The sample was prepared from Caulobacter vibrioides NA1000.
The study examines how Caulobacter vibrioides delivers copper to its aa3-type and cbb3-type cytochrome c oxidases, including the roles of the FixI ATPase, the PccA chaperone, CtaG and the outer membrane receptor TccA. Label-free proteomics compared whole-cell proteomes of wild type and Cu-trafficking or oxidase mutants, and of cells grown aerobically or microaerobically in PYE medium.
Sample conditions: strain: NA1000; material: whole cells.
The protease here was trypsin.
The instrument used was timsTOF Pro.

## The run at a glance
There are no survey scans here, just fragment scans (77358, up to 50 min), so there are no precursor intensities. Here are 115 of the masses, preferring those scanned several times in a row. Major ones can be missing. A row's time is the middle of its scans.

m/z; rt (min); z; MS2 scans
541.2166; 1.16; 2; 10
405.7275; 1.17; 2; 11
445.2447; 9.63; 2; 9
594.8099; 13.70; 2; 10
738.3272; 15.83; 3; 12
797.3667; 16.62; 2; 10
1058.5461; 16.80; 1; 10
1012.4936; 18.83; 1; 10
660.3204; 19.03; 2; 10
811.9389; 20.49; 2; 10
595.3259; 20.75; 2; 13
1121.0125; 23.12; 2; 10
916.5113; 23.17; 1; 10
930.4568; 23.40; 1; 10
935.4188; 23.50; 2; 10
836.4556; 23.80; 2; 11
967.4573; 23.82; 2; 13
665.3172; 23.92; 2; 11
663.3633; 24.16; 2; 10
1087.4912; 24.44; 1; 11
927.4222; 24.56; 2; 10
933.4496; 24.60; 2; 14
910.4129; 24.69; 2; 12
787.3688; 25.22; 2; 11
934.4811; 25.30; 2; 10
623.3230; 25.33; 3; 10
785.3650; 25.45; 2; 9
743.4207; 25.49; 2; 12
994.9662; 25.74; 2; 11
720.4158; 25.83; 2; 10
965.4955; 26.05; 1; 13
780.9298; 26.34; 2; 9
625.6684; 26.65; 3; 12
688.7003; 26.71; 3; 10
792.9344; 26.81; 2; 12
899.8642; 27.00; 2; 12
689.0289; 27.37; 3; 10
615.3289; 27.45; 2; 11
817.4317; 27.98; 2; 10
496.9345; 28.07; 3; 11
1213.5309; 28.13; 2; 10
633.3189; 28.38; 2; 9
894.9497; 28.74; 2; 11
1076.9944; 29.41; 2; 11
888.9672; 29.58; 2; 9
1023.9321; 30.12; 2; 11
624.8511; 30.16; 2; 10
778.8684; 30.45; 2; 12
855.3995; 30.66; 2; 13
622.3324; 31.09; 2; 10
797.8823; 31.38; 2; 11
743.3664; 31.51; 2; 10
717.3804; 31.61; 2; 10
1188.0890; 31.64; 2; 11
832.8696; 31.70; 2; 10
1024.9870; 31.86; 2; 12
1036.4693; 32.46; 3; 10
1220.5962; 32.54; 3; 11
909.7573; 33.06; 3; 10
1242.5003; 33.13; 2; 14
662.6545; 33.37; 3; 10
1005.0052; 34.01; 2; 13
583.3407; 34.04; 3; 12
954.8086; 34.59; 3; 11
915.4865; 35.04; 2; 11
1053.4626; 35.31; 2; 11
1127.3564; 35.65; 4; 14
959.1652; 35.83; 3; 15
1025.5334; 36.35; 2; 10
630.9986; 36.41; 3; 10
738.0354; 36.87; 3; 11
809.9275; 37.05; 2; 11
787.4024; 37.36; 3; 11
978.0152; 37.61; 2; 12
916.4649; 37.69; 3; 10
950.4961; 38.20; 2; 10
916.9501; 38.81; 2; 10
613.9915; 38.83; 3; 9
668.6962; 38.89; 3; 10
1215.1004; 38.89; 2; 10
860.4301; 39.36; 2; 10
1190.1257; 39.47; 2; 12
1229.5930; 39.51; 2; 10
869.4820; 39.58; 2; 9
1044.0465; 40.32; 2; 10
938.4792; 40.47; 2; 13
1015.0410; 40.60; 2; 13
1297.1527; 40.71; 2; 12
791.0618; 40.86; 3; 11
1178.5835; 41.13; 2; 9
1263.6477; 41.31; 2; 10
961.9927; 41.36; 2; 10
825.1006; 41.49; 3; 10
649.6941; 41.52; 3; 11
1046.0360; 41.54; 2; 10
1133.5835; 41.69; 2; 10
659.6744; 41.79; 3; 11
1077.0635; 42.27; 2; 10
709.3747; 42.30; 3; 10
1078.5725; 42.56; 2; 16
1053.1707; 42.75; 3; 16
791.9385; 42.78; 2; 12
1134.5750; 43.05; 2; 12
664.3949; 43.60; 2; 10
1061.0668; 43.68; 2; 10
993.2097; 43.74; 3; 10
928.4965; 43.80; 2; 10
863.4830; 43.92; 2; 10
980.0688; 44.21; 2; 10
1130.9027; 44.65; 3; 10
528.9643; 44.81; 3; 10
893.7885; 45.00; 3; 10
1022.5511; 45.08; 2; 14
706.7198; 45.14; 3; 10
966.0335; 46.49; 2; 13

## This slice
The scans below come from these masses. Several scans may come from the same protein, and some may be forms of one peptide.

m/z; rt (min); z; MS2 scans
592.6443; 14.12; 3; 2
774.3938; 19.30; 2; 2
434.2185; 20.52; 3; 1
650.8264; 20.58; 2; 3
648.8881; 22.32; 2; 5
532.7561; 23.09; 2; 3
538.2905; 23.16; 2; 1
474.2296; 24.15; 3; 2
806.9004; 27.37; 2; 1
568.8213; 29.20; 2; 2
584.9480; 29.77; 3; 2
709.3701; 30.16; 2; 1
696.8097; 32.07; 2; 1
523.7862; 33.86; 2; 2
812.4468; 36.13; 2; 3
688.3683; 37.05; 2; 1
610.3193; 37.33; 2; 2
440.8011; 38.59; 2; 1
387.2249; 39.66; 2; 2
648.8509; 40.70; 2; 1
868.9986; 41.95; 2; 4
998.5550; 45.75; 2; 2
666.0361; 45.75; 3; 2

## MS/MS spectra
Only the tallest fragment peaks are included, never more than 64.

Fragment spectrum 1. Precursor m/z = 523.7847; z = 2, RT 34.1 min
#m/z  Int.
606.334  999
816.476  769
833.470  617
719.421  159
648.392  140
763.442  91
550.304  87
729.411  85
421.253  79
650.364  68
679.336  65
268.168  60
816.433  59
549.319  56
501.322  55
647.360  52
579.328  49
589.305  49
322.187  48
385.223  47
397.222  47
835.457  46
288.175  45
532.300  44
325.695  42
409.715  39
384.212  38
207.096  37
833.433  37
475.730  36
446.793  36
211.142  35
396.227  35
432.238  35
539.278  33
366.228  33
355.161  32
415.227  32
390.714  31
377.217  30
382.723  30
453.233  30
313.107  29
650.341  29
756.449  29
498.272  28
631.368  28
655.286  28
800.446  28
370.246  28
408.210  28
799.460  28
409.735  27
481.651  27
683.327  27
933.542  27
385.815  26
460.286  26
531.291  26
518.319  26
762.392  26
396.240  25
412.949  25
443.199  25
Assigned peaks: y2 +FR (322.187) | y3 +V (421.253) | y4 +Q (549.319) | y5 +G (606.334) | y6 +I (719.421) | y7 +P (816.476) | y5-NH3 (589.305) | y7-NH3 (799.460) | internal-PI (211.142) | internal-PIG (268.168) | internal-PIGQ (396.227)
Assignment: ETPIGQVFR [almost certain, 99%]
Protein: histidine kinase (chvG, A0A0H3C4S8)

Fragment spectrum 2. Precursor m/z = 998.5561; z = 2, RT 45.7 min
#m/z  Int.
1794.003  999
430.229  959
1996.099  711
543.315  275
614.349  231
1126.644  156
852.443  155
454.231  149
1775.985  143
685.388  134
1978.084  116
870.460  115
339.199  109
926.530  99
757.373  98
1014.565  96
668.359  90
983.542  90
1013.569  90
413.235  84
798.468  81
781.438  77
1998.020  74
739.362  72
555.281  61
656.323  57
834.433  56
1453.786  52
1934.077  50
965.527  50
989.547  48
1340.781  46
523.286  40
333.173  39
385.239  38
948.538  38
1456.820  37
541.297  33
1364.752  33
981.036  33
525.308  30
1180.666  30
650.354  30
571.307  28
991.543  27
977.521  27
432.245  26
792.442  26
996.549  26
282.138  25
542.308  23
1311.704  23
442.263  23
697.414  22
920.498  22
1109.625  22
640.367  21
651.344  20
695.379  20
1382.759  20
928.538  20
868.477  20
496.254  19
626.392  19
Assigned peaks: y3 +EGK (333.173) | y4 +P (430.229) | y5 +L (543.315) | y6 +A (614.349) | y7 +A (685.388) | y8 +L (798.468) | y9 +Q (926.530) | y10 +S (1013.569) | y11 +L (1126.644) | y13 +TI (1340.781) | y15++ +QD (792.442) | y17 +PI (1794.003) | b4 (413.235) | b5 +Q (541.297) | b6 +D (656.323) | b7 +T (757.373) | b8 +I (870.460) | b9 +L (983.542) | b12 +SQL (1311.704) | b13 +A (1382.759) | b14 +A (1453.786) | y5-H2O (525.308) | y7-NH3 (668.359) | y8-NH3 (781.438) | y10-NH3 (996.549) | y11-NH3 (1109.625) | y17-H2O (1775.985) | b5-H2O (523.286) | b7-H2O (739.362) | b8-H2O (852.443) | b9-H2O (965.527) | b13-H2O (1364.752) | p-H2O++ (989.547) | p (1996.099) | internal-ILSQ (442.263) | internal-PIQD (454.231) | internal-PIQDT (555.281) | y10 13C (1014.565)
Assignment: TTPIQDTILSQLAALPEGK [almost certain, 99%]
Protein: DUF3253 domain-containing protein (CCNA_03897, A0A0H3ICZ1)

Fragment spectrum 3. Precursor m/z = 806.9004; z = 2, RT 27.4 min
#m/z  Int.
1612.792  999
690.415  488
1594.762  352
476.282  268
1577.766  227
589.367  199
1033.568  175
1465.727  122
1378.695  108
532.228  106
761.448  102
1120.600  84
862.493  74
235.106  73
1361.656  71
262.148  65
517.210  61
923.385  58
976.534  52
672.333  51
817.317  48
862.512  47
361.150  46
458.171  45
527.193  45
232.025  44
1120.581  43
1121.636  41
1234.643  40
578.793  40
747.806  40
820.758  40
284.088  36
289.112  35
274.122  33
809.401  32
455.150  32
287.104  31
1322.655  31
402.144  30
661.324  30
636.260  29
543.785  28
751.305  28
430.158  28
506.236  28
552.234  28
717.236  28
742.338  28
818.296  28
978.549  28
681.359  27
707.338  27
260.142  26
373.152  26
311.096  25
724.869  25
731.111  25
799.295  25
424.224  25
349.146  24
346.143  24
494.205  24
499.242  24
Assigned peaks: none made
Assignment: no confident match

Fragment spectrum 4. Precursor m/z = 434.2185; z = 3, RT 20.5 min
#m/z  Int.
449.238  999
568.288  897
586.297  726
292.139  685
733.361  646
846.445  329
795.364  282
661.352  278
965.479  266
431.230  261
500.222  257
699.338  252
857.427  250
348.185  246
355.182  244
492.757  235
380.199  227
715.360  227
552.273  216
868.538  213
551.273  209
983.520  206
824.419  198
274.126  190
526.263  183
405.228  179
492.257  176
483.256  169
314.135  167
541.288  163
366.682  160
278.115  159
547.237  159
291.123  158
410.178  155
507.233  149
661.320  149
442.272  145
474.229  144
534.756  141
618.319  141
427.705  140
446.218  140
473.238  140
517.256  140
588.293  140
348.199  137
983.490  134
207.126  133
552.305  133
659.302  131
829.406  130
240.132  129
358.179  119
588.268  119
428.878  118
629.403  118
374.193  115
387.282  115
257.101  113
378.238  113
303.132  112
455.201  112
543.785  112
Assigned peaks: y3 +NSK (348.185) | y4 +T (449.238) | y5 +H (586.297) | y6 +F (733.361) | y7 +I (846.445) | y8 +H (983.520) | y8++ (492.257) | b4 (455.201) | b5 +I (568.288) | b6 +F (715.360) | b6++ (358.179) | y4-H2O (431.230) | y7-NH3 (829.406) | y8-H2O (965.479) | y8-H2O++ (483.256) | internal-GPH (292.139) | internal-TNS (303.132) | internal-GPHI (405.228) | internal-FHTN (500.222)
Assignment: YGPHIFHTNSK [almost certain, 99%]
Protein: UDP-galactopyranose mutase (CCNA_00465, A0A0H3C4Q9)

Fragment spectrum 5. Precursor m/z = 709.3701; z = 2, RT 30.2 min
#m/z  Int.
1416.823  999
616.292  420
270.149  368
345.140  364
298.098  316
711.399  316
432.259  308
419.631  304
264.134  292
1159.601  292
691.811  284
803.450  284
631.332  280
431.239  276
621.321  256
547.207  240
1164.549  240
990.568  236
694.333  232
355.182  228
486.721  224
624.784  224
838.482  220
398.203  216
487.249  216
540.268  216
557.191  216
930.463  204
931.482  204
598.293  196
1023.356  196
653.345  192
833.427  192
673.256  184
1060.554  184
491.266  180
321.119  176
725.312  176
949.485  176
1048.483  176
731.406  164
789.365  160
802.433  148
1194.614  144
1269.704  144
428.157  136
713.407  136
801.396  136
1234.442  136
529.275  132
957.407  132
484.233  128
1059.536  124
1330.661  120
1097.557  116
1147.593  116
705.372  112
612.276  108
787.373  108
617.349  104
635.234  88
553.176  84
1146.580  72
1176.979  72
Assigned peaks: y6 (731.406) | y7 +A (802.433) | y8 +Q[+0.9840] (931.482) | y10 +GA (1059.536) | y11 +S (1146.580) | b6 (487.249) | b7 +Q[+0.9840] (616.292) | y6-H2O (713.407) | y12-H2O++ (621.321) | b5-H2O (398.203) | b7-H2O (598.293)
Assignment: ASLSGAQ[+0.9840]AQLEVSR [more likely than not, 75%]
Protein: Type I secretion outer membrane protein rsaFb (rsaFb, A0A0H3C7S5), if the peptide is right

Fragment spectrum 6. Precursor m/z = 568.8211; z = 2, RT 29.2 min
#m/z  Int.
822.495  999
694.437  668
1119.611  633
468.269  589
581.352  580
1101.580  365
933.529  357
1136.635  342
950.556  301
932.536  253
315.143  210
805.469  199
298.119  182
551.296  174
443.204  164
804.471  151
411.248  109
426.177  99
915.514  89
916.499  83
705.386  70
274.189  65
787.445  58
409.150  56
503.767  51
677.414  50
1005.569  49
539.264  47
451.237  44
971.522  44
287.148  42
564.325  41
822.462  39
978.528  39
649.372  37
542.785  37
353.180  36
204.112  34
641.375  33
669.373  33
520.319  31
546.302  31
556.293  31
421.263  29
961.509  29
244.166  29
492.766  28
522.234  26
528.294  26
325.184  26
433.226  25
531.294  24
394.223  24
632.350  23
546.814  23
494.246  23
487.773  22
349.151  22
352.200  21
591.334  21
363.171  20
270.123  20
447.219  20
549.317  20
Assigned peaks: y2 +VR (274.189) | y3 +H (411.248) | y4 +G (468.269) | y5 +L (581.352) | y6 +L (694.437) | y7 +Q (822.495) | y8 +Q (950.556) | b2 +WQ (315.143) | b3 +Q (443.204) | b4 +L (556.293) | b5 +L (669.373) | y3-NH3 (394.223) | y4-NH3 (451.237) | y5-NH3 (564.325) | y6-NH3 (677.414) | y7-NH3 (805.469) | y8-NH3 (933.529) | b2-NH3 (298.119) | b3-NH3 (426.177) | b4-NH3 (539.264) | a2 (287.148) | a4 (528.294) | a5 (641.375) | p (1136.635)
Assignment: WQQLLGHVR [almost certain, 99%]
Protein: DUF3253 domain-containing protein (CCNA_03897, A0A0H3ICZ1)

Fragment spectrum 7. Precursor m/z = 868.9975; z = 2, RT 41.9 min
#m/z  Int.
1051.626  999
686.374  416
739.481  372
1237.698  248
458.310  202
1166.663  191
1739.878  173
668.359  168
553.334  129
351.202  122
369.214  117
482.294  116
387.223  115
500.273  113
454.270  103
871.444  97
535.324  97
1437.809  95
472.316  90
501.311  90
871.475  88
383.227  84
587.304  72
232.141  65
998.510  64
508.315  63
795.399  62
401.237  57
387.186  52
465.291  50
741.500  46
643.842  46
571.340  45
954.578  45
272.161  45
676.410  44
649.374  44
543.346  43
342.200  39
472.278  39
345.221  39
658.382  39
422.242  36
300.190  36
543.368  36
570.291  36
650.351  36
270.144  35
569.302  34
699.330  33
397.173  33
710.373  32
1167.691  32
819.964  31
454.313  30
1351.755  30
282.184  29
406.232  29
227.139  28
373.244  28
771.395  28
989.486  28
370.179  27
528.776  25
Assigned peaks: y2 +GR (232.141) | y3 +L (345.221) | y4 +I (458.310) | y7 +PAI (739.481) | y9 +SQ (954.578) | y10 +P (1051.626) | y11 +D (1166.663) | y12 +A (1237.698) | y14 +SL (1437.809) | b3 +VSL (300.190) | b4 +S (387.223) | b6 +LA (571.340) | b7 +D (686.374) | b10 +PSQ (998.510) | b3-H2O (282.184) | b4-H2O (369.214) | b5-H2O (482.294) | b6-H2O (553.334) | b7-H2O (668.359) | a7 (658.382) | internal-SLA (272.161) | internal-SLAD (387.186) | internal-SLSL (401.237)
Assignment: VSLSLADPSQPAIILGR [almost certain, 99%]
Protein: histidine kinase (chvG, A0A0H3C4S8)

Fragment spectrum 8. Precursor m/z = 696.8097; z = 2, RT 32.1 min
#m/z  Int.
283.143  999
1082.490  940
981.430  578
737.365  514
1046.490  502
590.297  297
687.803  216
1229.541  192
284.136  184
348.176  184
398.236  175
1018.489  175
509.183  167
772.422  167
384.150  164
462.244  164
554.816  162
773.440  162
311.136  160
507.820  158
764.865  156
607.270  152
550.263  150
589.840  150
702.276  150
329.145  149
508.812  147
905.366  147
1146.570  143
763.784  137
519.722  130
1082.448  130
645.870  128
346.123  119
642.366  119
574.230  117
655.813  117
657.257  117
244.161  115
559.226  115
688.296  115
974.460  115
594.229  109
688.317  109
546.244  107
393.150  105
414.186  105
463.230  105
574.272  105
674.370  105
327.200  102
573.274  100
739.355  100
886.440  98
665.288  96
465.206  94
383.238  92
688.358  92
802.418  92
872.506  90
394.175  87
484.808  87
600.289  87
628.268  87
Assigned peaks: y4 (462.244) | y5 +Q (590.297) | y6 +F (737.365) | y8 +DE (981.430) | y9 +T (1082.490) | y10 +F (1229.541) | b2 +YF (311.136) | y3-CH4SO (327.200) | y5-NH3 (573.274) | y9-CH4SO (1018.489) | b3-H2O (394.175) | a2 (283.143) | p-H2O++ (687.803) | p-NH3++ (688.296) | internal-TDE (346.123)
Assignment: YFTDEFQAM[+15.9949]PK [almost certain, 99%]
Protein: UDP-galactopyranose mutase (CCNA_00465, A0A0H3C4Q9)

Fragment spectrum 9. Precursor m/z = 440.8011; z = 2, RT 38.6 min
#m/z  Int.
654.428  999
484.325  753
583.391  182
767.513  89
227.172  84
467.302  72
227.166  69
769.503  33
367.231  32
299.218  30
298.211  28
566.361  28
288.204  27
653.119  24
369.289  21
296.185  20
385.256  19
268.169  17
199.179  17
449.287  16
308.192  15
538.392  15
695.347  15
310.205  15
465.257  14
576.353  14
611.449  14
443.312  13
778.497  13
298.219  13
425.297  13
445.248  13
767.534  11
Assigned peaks: y2 +LR (288.204) | y4 +PV (484.325) | y5 +V (583.391) | y6 +A (654.428) | y7 +I (767.513) | b2 +LI (227.172) | b3 +A (298.211) | y4-NH3 (467.302) | y5-NH3 (566.361) | a2 (199.179) | internal-AVPV (367.231)
Assignment: LIAVPVLR [almost certain, 99%]
Protein: histidine kinase (chvG, A0A0H3C4S8)

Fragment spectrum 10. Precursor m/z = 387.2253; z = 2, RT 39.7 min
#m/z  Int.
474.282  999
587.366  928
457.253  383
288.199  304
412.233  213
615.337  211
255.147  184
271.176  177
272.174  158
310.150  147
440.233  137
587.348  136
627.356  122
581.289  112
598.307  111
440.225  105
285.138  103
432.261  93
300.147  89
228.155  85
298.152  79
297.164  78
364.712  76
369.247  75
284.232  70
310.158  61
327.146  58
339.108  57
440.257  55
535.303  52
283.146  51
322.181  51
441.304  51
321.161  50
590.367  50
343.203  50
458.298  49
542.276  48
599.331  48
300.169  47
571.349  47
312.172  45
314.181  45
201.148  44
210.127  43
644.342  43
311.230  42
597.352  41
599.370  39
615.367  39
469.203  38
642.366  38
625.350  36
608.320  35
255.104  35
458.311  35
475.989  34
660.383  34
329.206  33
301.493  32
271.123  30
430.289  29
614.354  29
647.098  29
Assigned peaks: none made
Assignment: no reliable match

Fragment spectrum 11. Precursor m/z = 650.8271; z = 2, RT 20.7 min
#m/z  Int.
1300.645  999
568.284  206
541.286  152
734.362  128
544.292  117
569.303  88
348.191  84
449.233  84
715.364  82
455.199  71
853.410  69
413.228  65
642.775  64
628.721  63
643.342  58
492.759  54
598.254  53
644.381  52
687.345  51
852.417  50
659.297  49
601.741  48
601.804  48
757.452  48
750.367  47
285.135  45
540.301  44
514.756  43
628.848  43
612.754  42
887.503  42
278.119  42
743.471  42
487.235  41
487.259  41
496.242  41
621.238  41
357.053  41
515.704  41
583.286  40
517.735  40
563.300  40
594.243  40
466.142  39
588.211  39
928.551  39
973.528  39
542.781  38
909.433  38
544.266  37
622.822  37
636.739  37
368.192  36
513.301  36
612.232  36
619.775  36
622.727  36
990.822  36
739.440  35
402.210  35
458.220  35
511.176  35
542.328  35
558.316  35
The same neutral mass as scan 4, in a different charge state and at about the same time. Shared peaks include that scan's b4, b5, b6, y3 and y4.
Assigned peaks: y3 +NSK (348.191) | y4 +T (449.233) | y10++ (569.303) | b4 (455.199) | b5 +I (568.284) | b6 +F (715.364) | b7 +H (852.417) | y5-NH3++ (285.135) | p (1300.645)
Assignment: YGPHIFHTNSK [almost certain, 99%]
Protein: UDP-galactopyranose mutase (CCNA_00465, A0A0H3C4Q9)

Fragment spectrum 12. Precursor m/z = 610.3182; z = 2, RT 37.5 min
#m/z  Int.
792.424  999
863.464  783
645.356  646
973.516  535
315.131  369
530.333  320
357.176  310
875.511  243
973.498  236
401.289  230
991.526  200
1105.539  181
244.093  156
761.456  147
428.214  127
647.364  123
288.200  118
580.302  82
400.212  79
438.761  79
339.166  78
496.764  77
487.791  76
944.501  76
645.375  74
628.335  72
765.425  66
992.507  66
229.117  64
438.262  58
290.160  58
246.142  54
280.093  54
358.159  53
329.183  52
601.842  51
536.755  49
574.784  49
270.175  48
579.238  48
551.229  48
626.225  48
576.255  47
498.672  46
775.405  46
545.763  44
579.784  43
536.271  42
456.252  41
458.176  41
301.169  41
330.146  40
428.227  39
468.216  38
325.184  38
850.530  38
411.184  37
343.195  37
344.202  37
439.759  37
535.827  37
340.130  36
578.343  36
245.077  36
Assigned peaks: y2 +IR (288.200) | y3 +I (401.289) | y4 +E (530.333) | y5 +D (645.356) | y6 +F (792.424) | y7 +A (863.464) | y8 +Q (991.526) | b2 +LD (229.117) | b3 +Q (357.176) | b4 +A (428.214) | y5-NH3 (628.335) | y6-NH3 (775.405) | y8-H2O (973.516) | b3-H2O (339.166) | b4-NH3 (411.184) | a3 (329.183) | internal-DQ (244.093) | internal-DE (245.077) | internal-DQA (315.131) | internal-DEI (358.159)
Assignment: LDQAFDEIIR [almost certain, 99%]
Protein: FeaR-family transcriptional regulator (CCNA_00750, A0A0H3C670)

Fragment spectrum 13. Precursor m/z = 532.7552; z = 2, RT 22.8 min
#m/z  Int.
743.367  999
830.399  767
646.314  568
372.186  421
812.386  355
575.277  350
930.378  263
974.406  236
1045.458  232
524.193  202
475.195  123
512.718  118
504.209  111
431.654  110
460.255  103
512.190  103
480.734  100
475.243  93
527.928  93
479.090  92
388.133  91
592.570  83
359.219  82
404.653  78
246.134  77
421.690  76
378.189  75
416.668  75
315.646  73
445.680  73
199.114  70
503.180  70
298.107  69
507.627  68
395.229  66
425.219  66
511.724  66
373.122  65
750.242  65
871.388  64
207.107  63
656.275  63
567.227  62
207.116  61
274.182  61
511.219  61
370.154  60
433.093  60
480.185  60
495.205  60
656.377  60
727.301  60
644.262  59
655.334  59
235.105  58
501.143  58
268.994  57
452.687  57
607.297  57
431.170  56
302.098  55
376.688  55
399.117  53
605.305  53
Assigned peaks: y4 (460.255) | y5 +D (575.277) | y6 +A (646.314) | y7 +P (743.367) | y7++ (372.186) | y8 +S (830.399) | b2 +SF (235.105) | y8-H2O (812.386) | b7-H2O (644.262) | a2 (207.116) | internal-DGE (302.098)
Assignment: SFSPADGEVR [almost certain, 99%]
Protein: histidine kinase (chvG, A0A0H3C4S8)

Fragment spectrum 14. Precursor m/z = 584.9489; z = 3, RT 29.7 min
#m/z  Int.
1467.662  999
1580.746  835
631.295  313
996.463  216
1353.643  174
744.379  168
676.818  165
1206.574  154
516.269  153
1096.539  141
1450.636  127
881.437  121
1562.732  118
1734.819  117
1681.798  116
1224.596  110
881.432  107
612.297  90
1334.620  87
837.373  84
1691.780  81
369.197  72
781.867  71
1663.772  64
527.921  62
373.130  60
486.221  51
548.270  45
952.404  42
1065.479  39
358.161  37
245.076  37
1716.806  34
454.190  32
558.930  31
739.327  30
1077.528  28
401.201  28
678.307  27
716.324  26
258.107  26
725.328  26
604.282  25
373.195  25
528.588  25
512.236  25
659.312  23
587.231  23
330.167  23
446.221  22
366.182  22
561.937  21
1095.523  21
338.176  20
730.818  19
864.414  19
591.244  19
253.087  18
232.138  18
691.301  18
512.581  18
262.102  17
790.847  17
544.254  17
Assigned peaks: y2 +GR (232.138) | y3 +H (369.197) | y4 +F (516.269) | y5 +D (631.295) | y6 +I (744.379) | y7 +H (881.437) | y8 +D (996.463) | y9 +V (1095.523) | y9++ (548.270) | y10++ +Q (612.297) | y11++ +E (676.818) | y12 +D (1467.662) | y13 +L (1580.746) | y14 +T (1681.798) | b4 (401.201) | y7-NH3 (864.414) | y9-H2O (1077.528) | y10-NH3 (1206.574) | y11-H2O (1334.620) | y12-NH3 (1450.636) | y12-H2O++ (725.328) | y13-H2O (1562.732) | y13-H2O++ (781.867) | y14-H2O (1663.772) | b5-H2O (512.236) | internal-DE (245.076) | internal-EQ (258.107) | internal-TLD (330.167) | internal-LDE (358.161) | internal-LDEQ (486.221)
Assignment: ATLDEQVDHIDFHGR [almost certain, 99%]
Protein: FeaR-family transcriptional regulator (CCNA_00750, A0A0H3C670)

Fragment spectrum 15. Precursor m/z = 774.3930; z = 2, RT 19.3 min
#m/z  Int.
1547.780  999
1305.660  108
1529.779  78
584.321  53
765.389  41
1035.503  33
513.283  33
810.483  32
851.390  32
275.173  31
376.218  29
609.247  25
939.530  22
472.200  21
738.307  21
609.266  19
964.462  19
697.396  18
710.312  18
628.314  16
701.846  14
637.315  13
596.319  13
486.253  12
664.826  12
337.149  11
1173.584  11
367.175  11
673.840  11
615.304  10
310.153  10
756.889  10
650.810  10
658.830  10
Assigned peaks: y3 +AGK (275.173) | y4 +T (376.218) | y5 +H (513.283) | y6 +A (584.321) | y7 +I (697.396) | y8 +I (810.483) | y9 +E (939.530) | y11++ +DH (596.319) | y12 +N (1305.660) | b4 (472.200) | b5 +H (609.266) | b6 +E (738.307) | b7 +I (851.390) | b8 +I (964.462) | b9 +A (1035.503) | b11++ +HT (637.315) | y11-H2O (1173.584) | b11-H2O++ (628.314) | a6 (710.312) | p-H2O++ (765.389) | p (1547.780) | internal-AHT (310.153) | internal-HTAG (367.175)
Assignment: LENDHEIIAHTAGK [almost certain, 99%]
Protein: Translation initiation factor IF-1 (infA, Q9A5V4)

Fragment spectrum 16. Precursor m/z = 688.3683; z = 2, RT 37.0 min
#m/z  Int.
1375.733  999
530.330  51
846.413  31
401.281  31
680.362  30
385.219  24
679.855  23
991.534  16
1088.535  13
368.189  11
Relative to scan 12, this peptide measures about 156.10 Da heavier. Shared peaks include that scan's y3, y4 and y8. Moved by the same mass: scan 12's b2 to 385.219 (b3 here).
Assigned peaks: y3 +IIR (401.281) | y4 +E (530.330) | y8 (991.534) | b3 +RLD (385.219) | b7 (846.413) | b9 +EI (1088.535) | b3-NH3 (368.189) | p-NH3++ (679.855) | p (1375.733) | p-NH3++ 13C (680.362)
Assignment: RLDQAFDEIIR [highly likely, 90%]
Protein: FeaR-family transcriptional regulator (CCNA_00750, A0A0H3C670)

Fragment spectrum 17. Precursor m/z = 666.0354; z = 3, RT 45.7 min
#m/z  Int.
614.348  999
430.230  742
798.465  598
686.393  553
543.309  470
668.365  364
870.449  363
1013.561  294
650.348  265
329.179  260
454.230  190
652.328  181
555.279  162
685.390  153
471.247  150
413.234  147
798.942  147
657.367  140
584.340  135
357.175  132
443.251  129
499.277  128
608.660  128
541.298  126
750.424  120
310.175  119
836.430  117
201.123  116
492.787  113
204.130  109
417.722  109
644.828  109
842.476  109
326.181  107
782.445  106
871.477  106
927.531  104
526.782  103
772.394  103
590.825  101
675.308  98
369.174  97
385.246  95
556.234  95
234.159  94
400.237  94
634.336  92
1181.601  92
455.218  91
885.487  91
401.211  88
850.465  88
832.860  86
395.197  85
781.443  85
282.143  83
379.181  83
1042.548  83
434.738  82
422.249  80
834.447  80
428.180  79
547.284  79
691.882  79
The same neutral mass as scan 2, at another charge and at about the same time. The peaks in common include that scan's b5, b8, y4, y5, y6, y7, y8 and y10.
Assigned peaks: y2 +GK (204.130) | y4 +PE (430.230) | y5 +L (543.309) | y6 +A (614.348) | y7 +A (685.390) | y8 +L (798.465) | y10 +SQ (1013.561) | b4 (413.234) | b5 +Q (541.298) | b8 +DTI (870.449) | y7-NH3 (668.365) | y8-NH3 (781.443) | b3-H2O (282.143) | b11-NH3 (1181.601) | internal-LS (201.123) | internal-LSQ (329.179) | internal-IQD (357.175) | internal-PIQD (454.230)
Assignment: TTPIQDTILSQLAALPEGK [almost certain, 99%]
Protein: DUF3253 domain-containing protein (CCNA_03897, A0A0H3ICZ1)

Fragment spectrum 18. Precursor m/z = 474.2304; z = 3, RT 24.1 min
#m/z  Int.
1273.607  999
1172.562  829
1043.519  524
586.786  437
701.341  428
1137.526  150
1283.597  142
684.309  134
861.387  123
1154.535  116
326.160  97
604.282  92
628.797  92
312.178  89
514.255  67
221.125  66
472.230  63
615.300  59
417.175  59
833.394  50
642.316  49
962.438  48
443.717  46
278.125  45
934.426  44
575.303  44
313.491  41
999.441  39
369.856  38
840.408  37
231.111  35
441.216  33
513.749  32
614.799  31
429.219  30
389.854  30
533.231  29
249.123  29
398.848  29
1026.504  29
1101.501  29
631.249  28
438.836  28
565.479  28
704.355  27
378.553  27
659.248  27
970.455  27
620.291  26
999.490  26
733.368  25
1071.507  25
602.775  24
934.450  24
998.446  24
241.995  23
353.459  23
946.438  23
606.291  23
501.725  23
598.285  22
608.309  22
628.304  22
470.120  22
Assigned peaks: y2 +HR (312.178) | y3 +E (441.216) | y4 +Y (604.282) | y5 +P (701.341) | y6++ +R (429.219) | y7 +W (1043.519) | y8 +E (1172.562) | y8++ (586.786) | y9 +T (1273.607) | b2 +FT (249.123) | y5-NH3 (684.309) | y6-NH3 (840.408) | y7-NH3 (1026.504) | y7-NH3++ (513.749) | y8-H2O (1154.535) | y9-H2O++ (628.304) | y9-NH3++ (628.797) | b2-H2O (231.111) | b7-H2O (962.438) | a2 (221.125) | internal-TEW (417.175) | internal-EWR (472.230)
Assignment: FTEWRPYEHR [almost certain, 99%]
Protein: UDP-galactopyranose mutase (CCNA_00465, A0A0H3C4Q9)

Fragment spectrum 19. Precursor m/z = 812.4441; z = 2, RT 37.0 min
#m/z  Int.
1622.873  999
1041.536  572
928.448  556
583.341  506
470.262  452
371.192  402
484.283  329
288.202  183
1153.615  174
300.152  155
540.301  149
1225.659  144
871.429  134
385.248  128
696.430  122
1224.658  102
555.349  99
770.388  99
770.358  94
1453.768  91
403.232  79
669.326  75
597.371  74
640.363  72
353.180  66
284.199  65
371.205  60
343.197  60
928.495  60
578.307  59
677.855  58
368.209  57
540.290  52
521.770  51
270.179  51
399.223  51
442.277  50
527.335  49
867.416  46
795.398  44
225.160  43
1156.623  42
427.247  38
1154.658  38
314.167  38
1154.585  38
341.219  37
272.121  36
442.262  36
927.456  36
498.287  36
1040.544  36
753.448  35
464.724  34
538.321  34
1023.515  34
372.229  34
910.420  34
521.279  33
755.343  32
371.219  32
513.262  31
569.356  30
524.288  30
Assigned peaks: y8 (928.448) | y8++ (464.724) | y9 +L (1041.536) | b3 +EIA (314.167) | b4 +L (427.247) | b5 +R (583.341) | b6 +L (696.430)
Assignment: EIALRLPAWC[+57.0215]AAPR [less likely, 30%]; or VAVEAILGTTEHNIR picked at isotope +1 [less likely, 25%]
Protein: Membrane-bound glycosyl hydrolase (CCNA_02633, A0A0H3CA98), if the peptide is right

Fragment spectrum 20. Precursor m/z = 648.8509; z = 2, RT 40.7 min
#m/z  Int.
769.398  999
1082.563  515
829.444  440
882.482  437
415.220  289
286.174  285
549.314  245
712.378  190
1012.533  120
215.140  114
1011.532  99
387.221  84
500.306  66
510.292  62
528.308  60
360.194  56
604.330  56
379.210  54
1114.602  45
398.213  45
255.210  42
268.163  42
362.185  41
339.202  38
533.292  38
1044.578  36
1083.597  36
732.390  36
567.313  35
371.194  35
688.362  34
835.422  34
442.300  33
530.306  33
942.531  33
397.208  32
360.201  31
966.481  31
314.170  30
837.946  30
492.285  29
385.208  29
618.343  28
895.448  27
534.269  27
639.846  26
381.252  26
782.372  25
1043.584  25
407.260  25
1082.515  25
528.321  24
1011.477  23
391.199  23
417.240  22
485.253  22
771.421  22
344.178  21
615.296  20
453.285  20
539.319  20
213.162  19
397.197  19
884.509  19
Assigned peaks: y3 +GFR (379.210) | y4 +L (492.285) | y5 +G (549.314) | y6 +Y (712.378) | y7 +G (769.398) | y7++ (385.208) | y8 +I (882.482) | y9 +E (1011.532) | y10 +A (1082.563) | b2 +TL (215.140) | b3 +A (286.174) | b4 +E (415.220) | b5 +I (528.308) | y3-NH3 (362.185) | b3-H2O (268.163) | b4-H2O (397.208) | b5-H2O (510.292) | b6-H2O (567.313) | a5 (500.306) | p-H2O++ (639.846) | internal-LAE (314.170) | internal-AEIG (371.194) | internal-IGYG (391.199) | y9 13C (1012.533)
Assignment: TLAEIGYGLGFR [almost certain, 99%]
Protein: FeaR-family transcriptional regulator (CCNA_00750, A0A0H3C670)

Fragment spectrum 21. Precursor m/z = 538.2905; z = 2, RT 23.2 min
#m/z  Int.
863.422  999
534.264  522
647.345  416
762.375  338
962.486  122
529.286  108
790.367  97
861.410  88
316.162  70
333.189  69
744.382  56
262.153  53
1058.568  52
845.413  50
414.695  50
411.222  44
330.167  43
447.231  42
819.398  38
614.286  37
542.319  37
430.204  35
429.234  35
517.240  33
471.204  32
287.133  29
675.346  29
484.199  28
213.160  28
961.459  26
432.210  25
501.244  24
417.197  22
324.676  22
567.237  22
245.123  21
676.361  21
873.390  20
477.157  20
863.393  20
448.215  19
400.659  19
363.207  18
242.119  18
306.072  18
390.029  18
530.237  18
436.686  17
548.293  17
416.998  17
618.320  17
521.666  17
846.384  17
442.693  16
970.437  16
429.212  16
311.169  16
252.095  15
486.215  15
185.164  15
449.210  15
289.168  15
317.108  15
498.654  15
Assigned peaks: y2 +SR (262.153) | y3 +A (333.189) | y4 +N (447.231) | y5 +S (534.264) | y6 +I (647.345) | y7 +D (762.375) | y8 +T (863.422) | y8++ (432.210) | y9 +V (962.486) | b2 +LV (213.160) | b4 +TD (429.234) | b5 +I (542.319) | y2-NH3 (245.123) | y3-NH3 (316.162) | y4-NH3 (430.204) | y5-NH3 (517.240) | y8-H2O (845.413) | b4-H2O (411.222) | a2 (185.164) | p-H2O++ (529.286) | internal-TDI (330.167) | internal-TDIS (417.197)
Assignment: LVTDISNASR [almost certain, 99%]
Protein: histidine kinase (chvG, A0A0H3C4S8)
Probably co-isolated: TNADGAVDWK (2+), giving b3 (287.133) | y3 (448.215) | y6 (675.346) | y8 (861.410)

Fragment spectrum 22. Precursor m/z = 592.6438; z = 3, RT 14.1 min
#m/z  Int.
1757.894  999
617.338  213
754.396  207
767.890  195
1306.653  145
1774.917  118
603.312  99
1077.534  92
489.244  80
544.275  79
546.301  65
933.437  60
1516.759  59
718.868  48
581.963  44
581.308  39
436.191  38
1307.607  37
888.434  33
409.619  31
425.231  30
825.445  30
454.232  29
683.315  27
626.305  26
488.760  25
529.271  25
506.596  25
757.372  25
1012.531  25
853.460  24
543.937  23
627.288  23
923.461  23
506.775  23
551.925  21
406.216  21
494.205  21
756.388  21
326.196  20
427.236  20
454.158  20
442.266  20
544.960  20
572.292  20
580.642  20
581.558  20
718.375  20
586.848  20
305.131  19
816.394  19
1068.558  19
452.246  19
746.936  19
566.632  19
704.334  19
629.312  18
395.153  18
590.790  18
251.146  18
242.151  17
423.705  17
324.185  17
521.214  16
Assigned peaks: y4 (546.301) | y5 +A (617.338) | y6 +H (754.396) | y7 +V (853.460) | y7++ (427.236) | y10 +GGT (1068.558) | y11++ +H (603.312) | y12 +T (1306.653) | y14++ +VE (767.890) | b2 +QI (242.151) | b9 (923.461) | y4-NH3 (529.271) | y14-H2O (1516.759) | b4-H2O (452.246)
Assignment: QIVETHGGTVHAENRK [almost certain, 99%]
Protein: histidine kinase (chvG, A0A0H3C4S8)

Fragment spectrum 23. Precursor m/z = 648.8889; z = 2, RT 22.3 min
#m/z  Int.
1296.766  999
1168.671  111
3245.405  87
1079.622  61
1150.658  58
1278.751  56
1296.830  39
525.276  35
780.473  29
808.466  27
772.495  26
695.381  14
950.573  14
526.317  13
Assigned peaks: none made
Assignment: no confident match

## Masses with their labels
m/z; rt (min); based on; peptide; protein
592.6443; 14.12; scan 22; QIVETHGGTVHAENRK; chvG
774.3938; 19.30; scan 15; LENDHEIIAHTAGK; infA
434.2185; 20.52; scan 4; YGPHIFHTNSK; UDP-galactopyranose mutase (A0A0H3C4Q9)
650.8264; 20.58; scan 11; YGPHIFHTNSK; UDP-galactopyranose mutase (A0A0H3C4Q9)
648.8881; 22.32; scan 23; unknown; -
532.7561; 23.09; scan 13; SFSPADGEVR; chvG
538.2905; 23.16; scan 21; LVTDISNASR; chvG
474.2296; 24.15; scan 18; FTEWRPYEHR; UDP-galactopyranose mutase (A0A0H3C4Q9)
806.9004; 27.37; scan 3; unknown; -
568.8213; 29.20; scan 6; WQQLLGHVR; DUF3253 domain-containing protein (A0A0H3ICZ1)
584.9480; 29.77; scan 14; ATLDEQVDHIDFHGR; FeaR-family transcriptional regulator (A0A0H3C670)
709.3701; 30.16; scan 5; ASLSGAQ[+0.9840]AQLEVSR (uncertain); rsaFb, if the peptide is right
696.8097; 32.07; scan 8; YFTDEFQAM[+15.9949]PK; UDP-galactopyranose mutase (A0A0H3C4Q9)
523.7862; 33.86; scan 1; ETPIGQVFR; chvG
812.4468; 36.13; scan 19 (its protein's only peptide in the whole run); EIALRLPAWC[+57.0215]AAPR (only a guess); Membrane-bound glycosyl hydrolase (A0A0H3CA98), if the peptide is right (rests on one peptide)
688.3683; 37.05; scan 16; RLDQAFDEIIR; FeaR-family transcriptional regulator (A0A0H3C670)
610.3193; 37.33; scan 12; LDQAFDEIIR; FeaR-family transcriptional regulator (A0A0H3C670)
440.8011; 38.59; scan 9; LIAVPVLR; chvG
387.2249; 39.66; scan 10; unknown; -
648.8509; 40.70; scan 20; TLAEIGYGLGFR; FeaR-family transcriptional regulator (A0A0H3C670)
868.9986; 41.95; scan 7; VSLSLADPSQPAIILGR; chvG
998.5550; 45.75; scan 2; TTPIQDTILSQLAALPEGK; DUF3253 domain-containing protein (A0A0H3ICZ1)
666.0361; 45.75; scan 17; TTPIQDTILSQLAALPEGK; DUF3253 domain-containing protein (A0A0H3ICZ1)

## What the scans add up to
- Scans 1, 7, 9, 13, 21 and 22: 6 peptides of histidine kinase (chvG, A0A0H3C4S8). These scans cover residues 244-251, 351-360, 401-426, 434-443 and 499-514 of its 534 residues.
- Scans 2, 6 and 17: 2 peptides of DUF3253 domain-containing protein (CCNA_03897, A0A0H3ICZ1). These scans cover residues 2-20 and 36-44 of its 95 residues.
- Scans 4, 8, 11 and 18: 3 peptides of UDP-galactopyranose mutase (CCNA_00465, A0A0H3C4Q9). These scans cover residues 60-70, 79-88 and 188-198 of its 370 residues.
- Scans 12, 14, 16 and 20: 4 peptides of FeaR-family transcriptional regulator (CCNA_00750, A0A0H3C670). These scans cover residues 136-150, 265-275 and 282-293 of its 342 residues.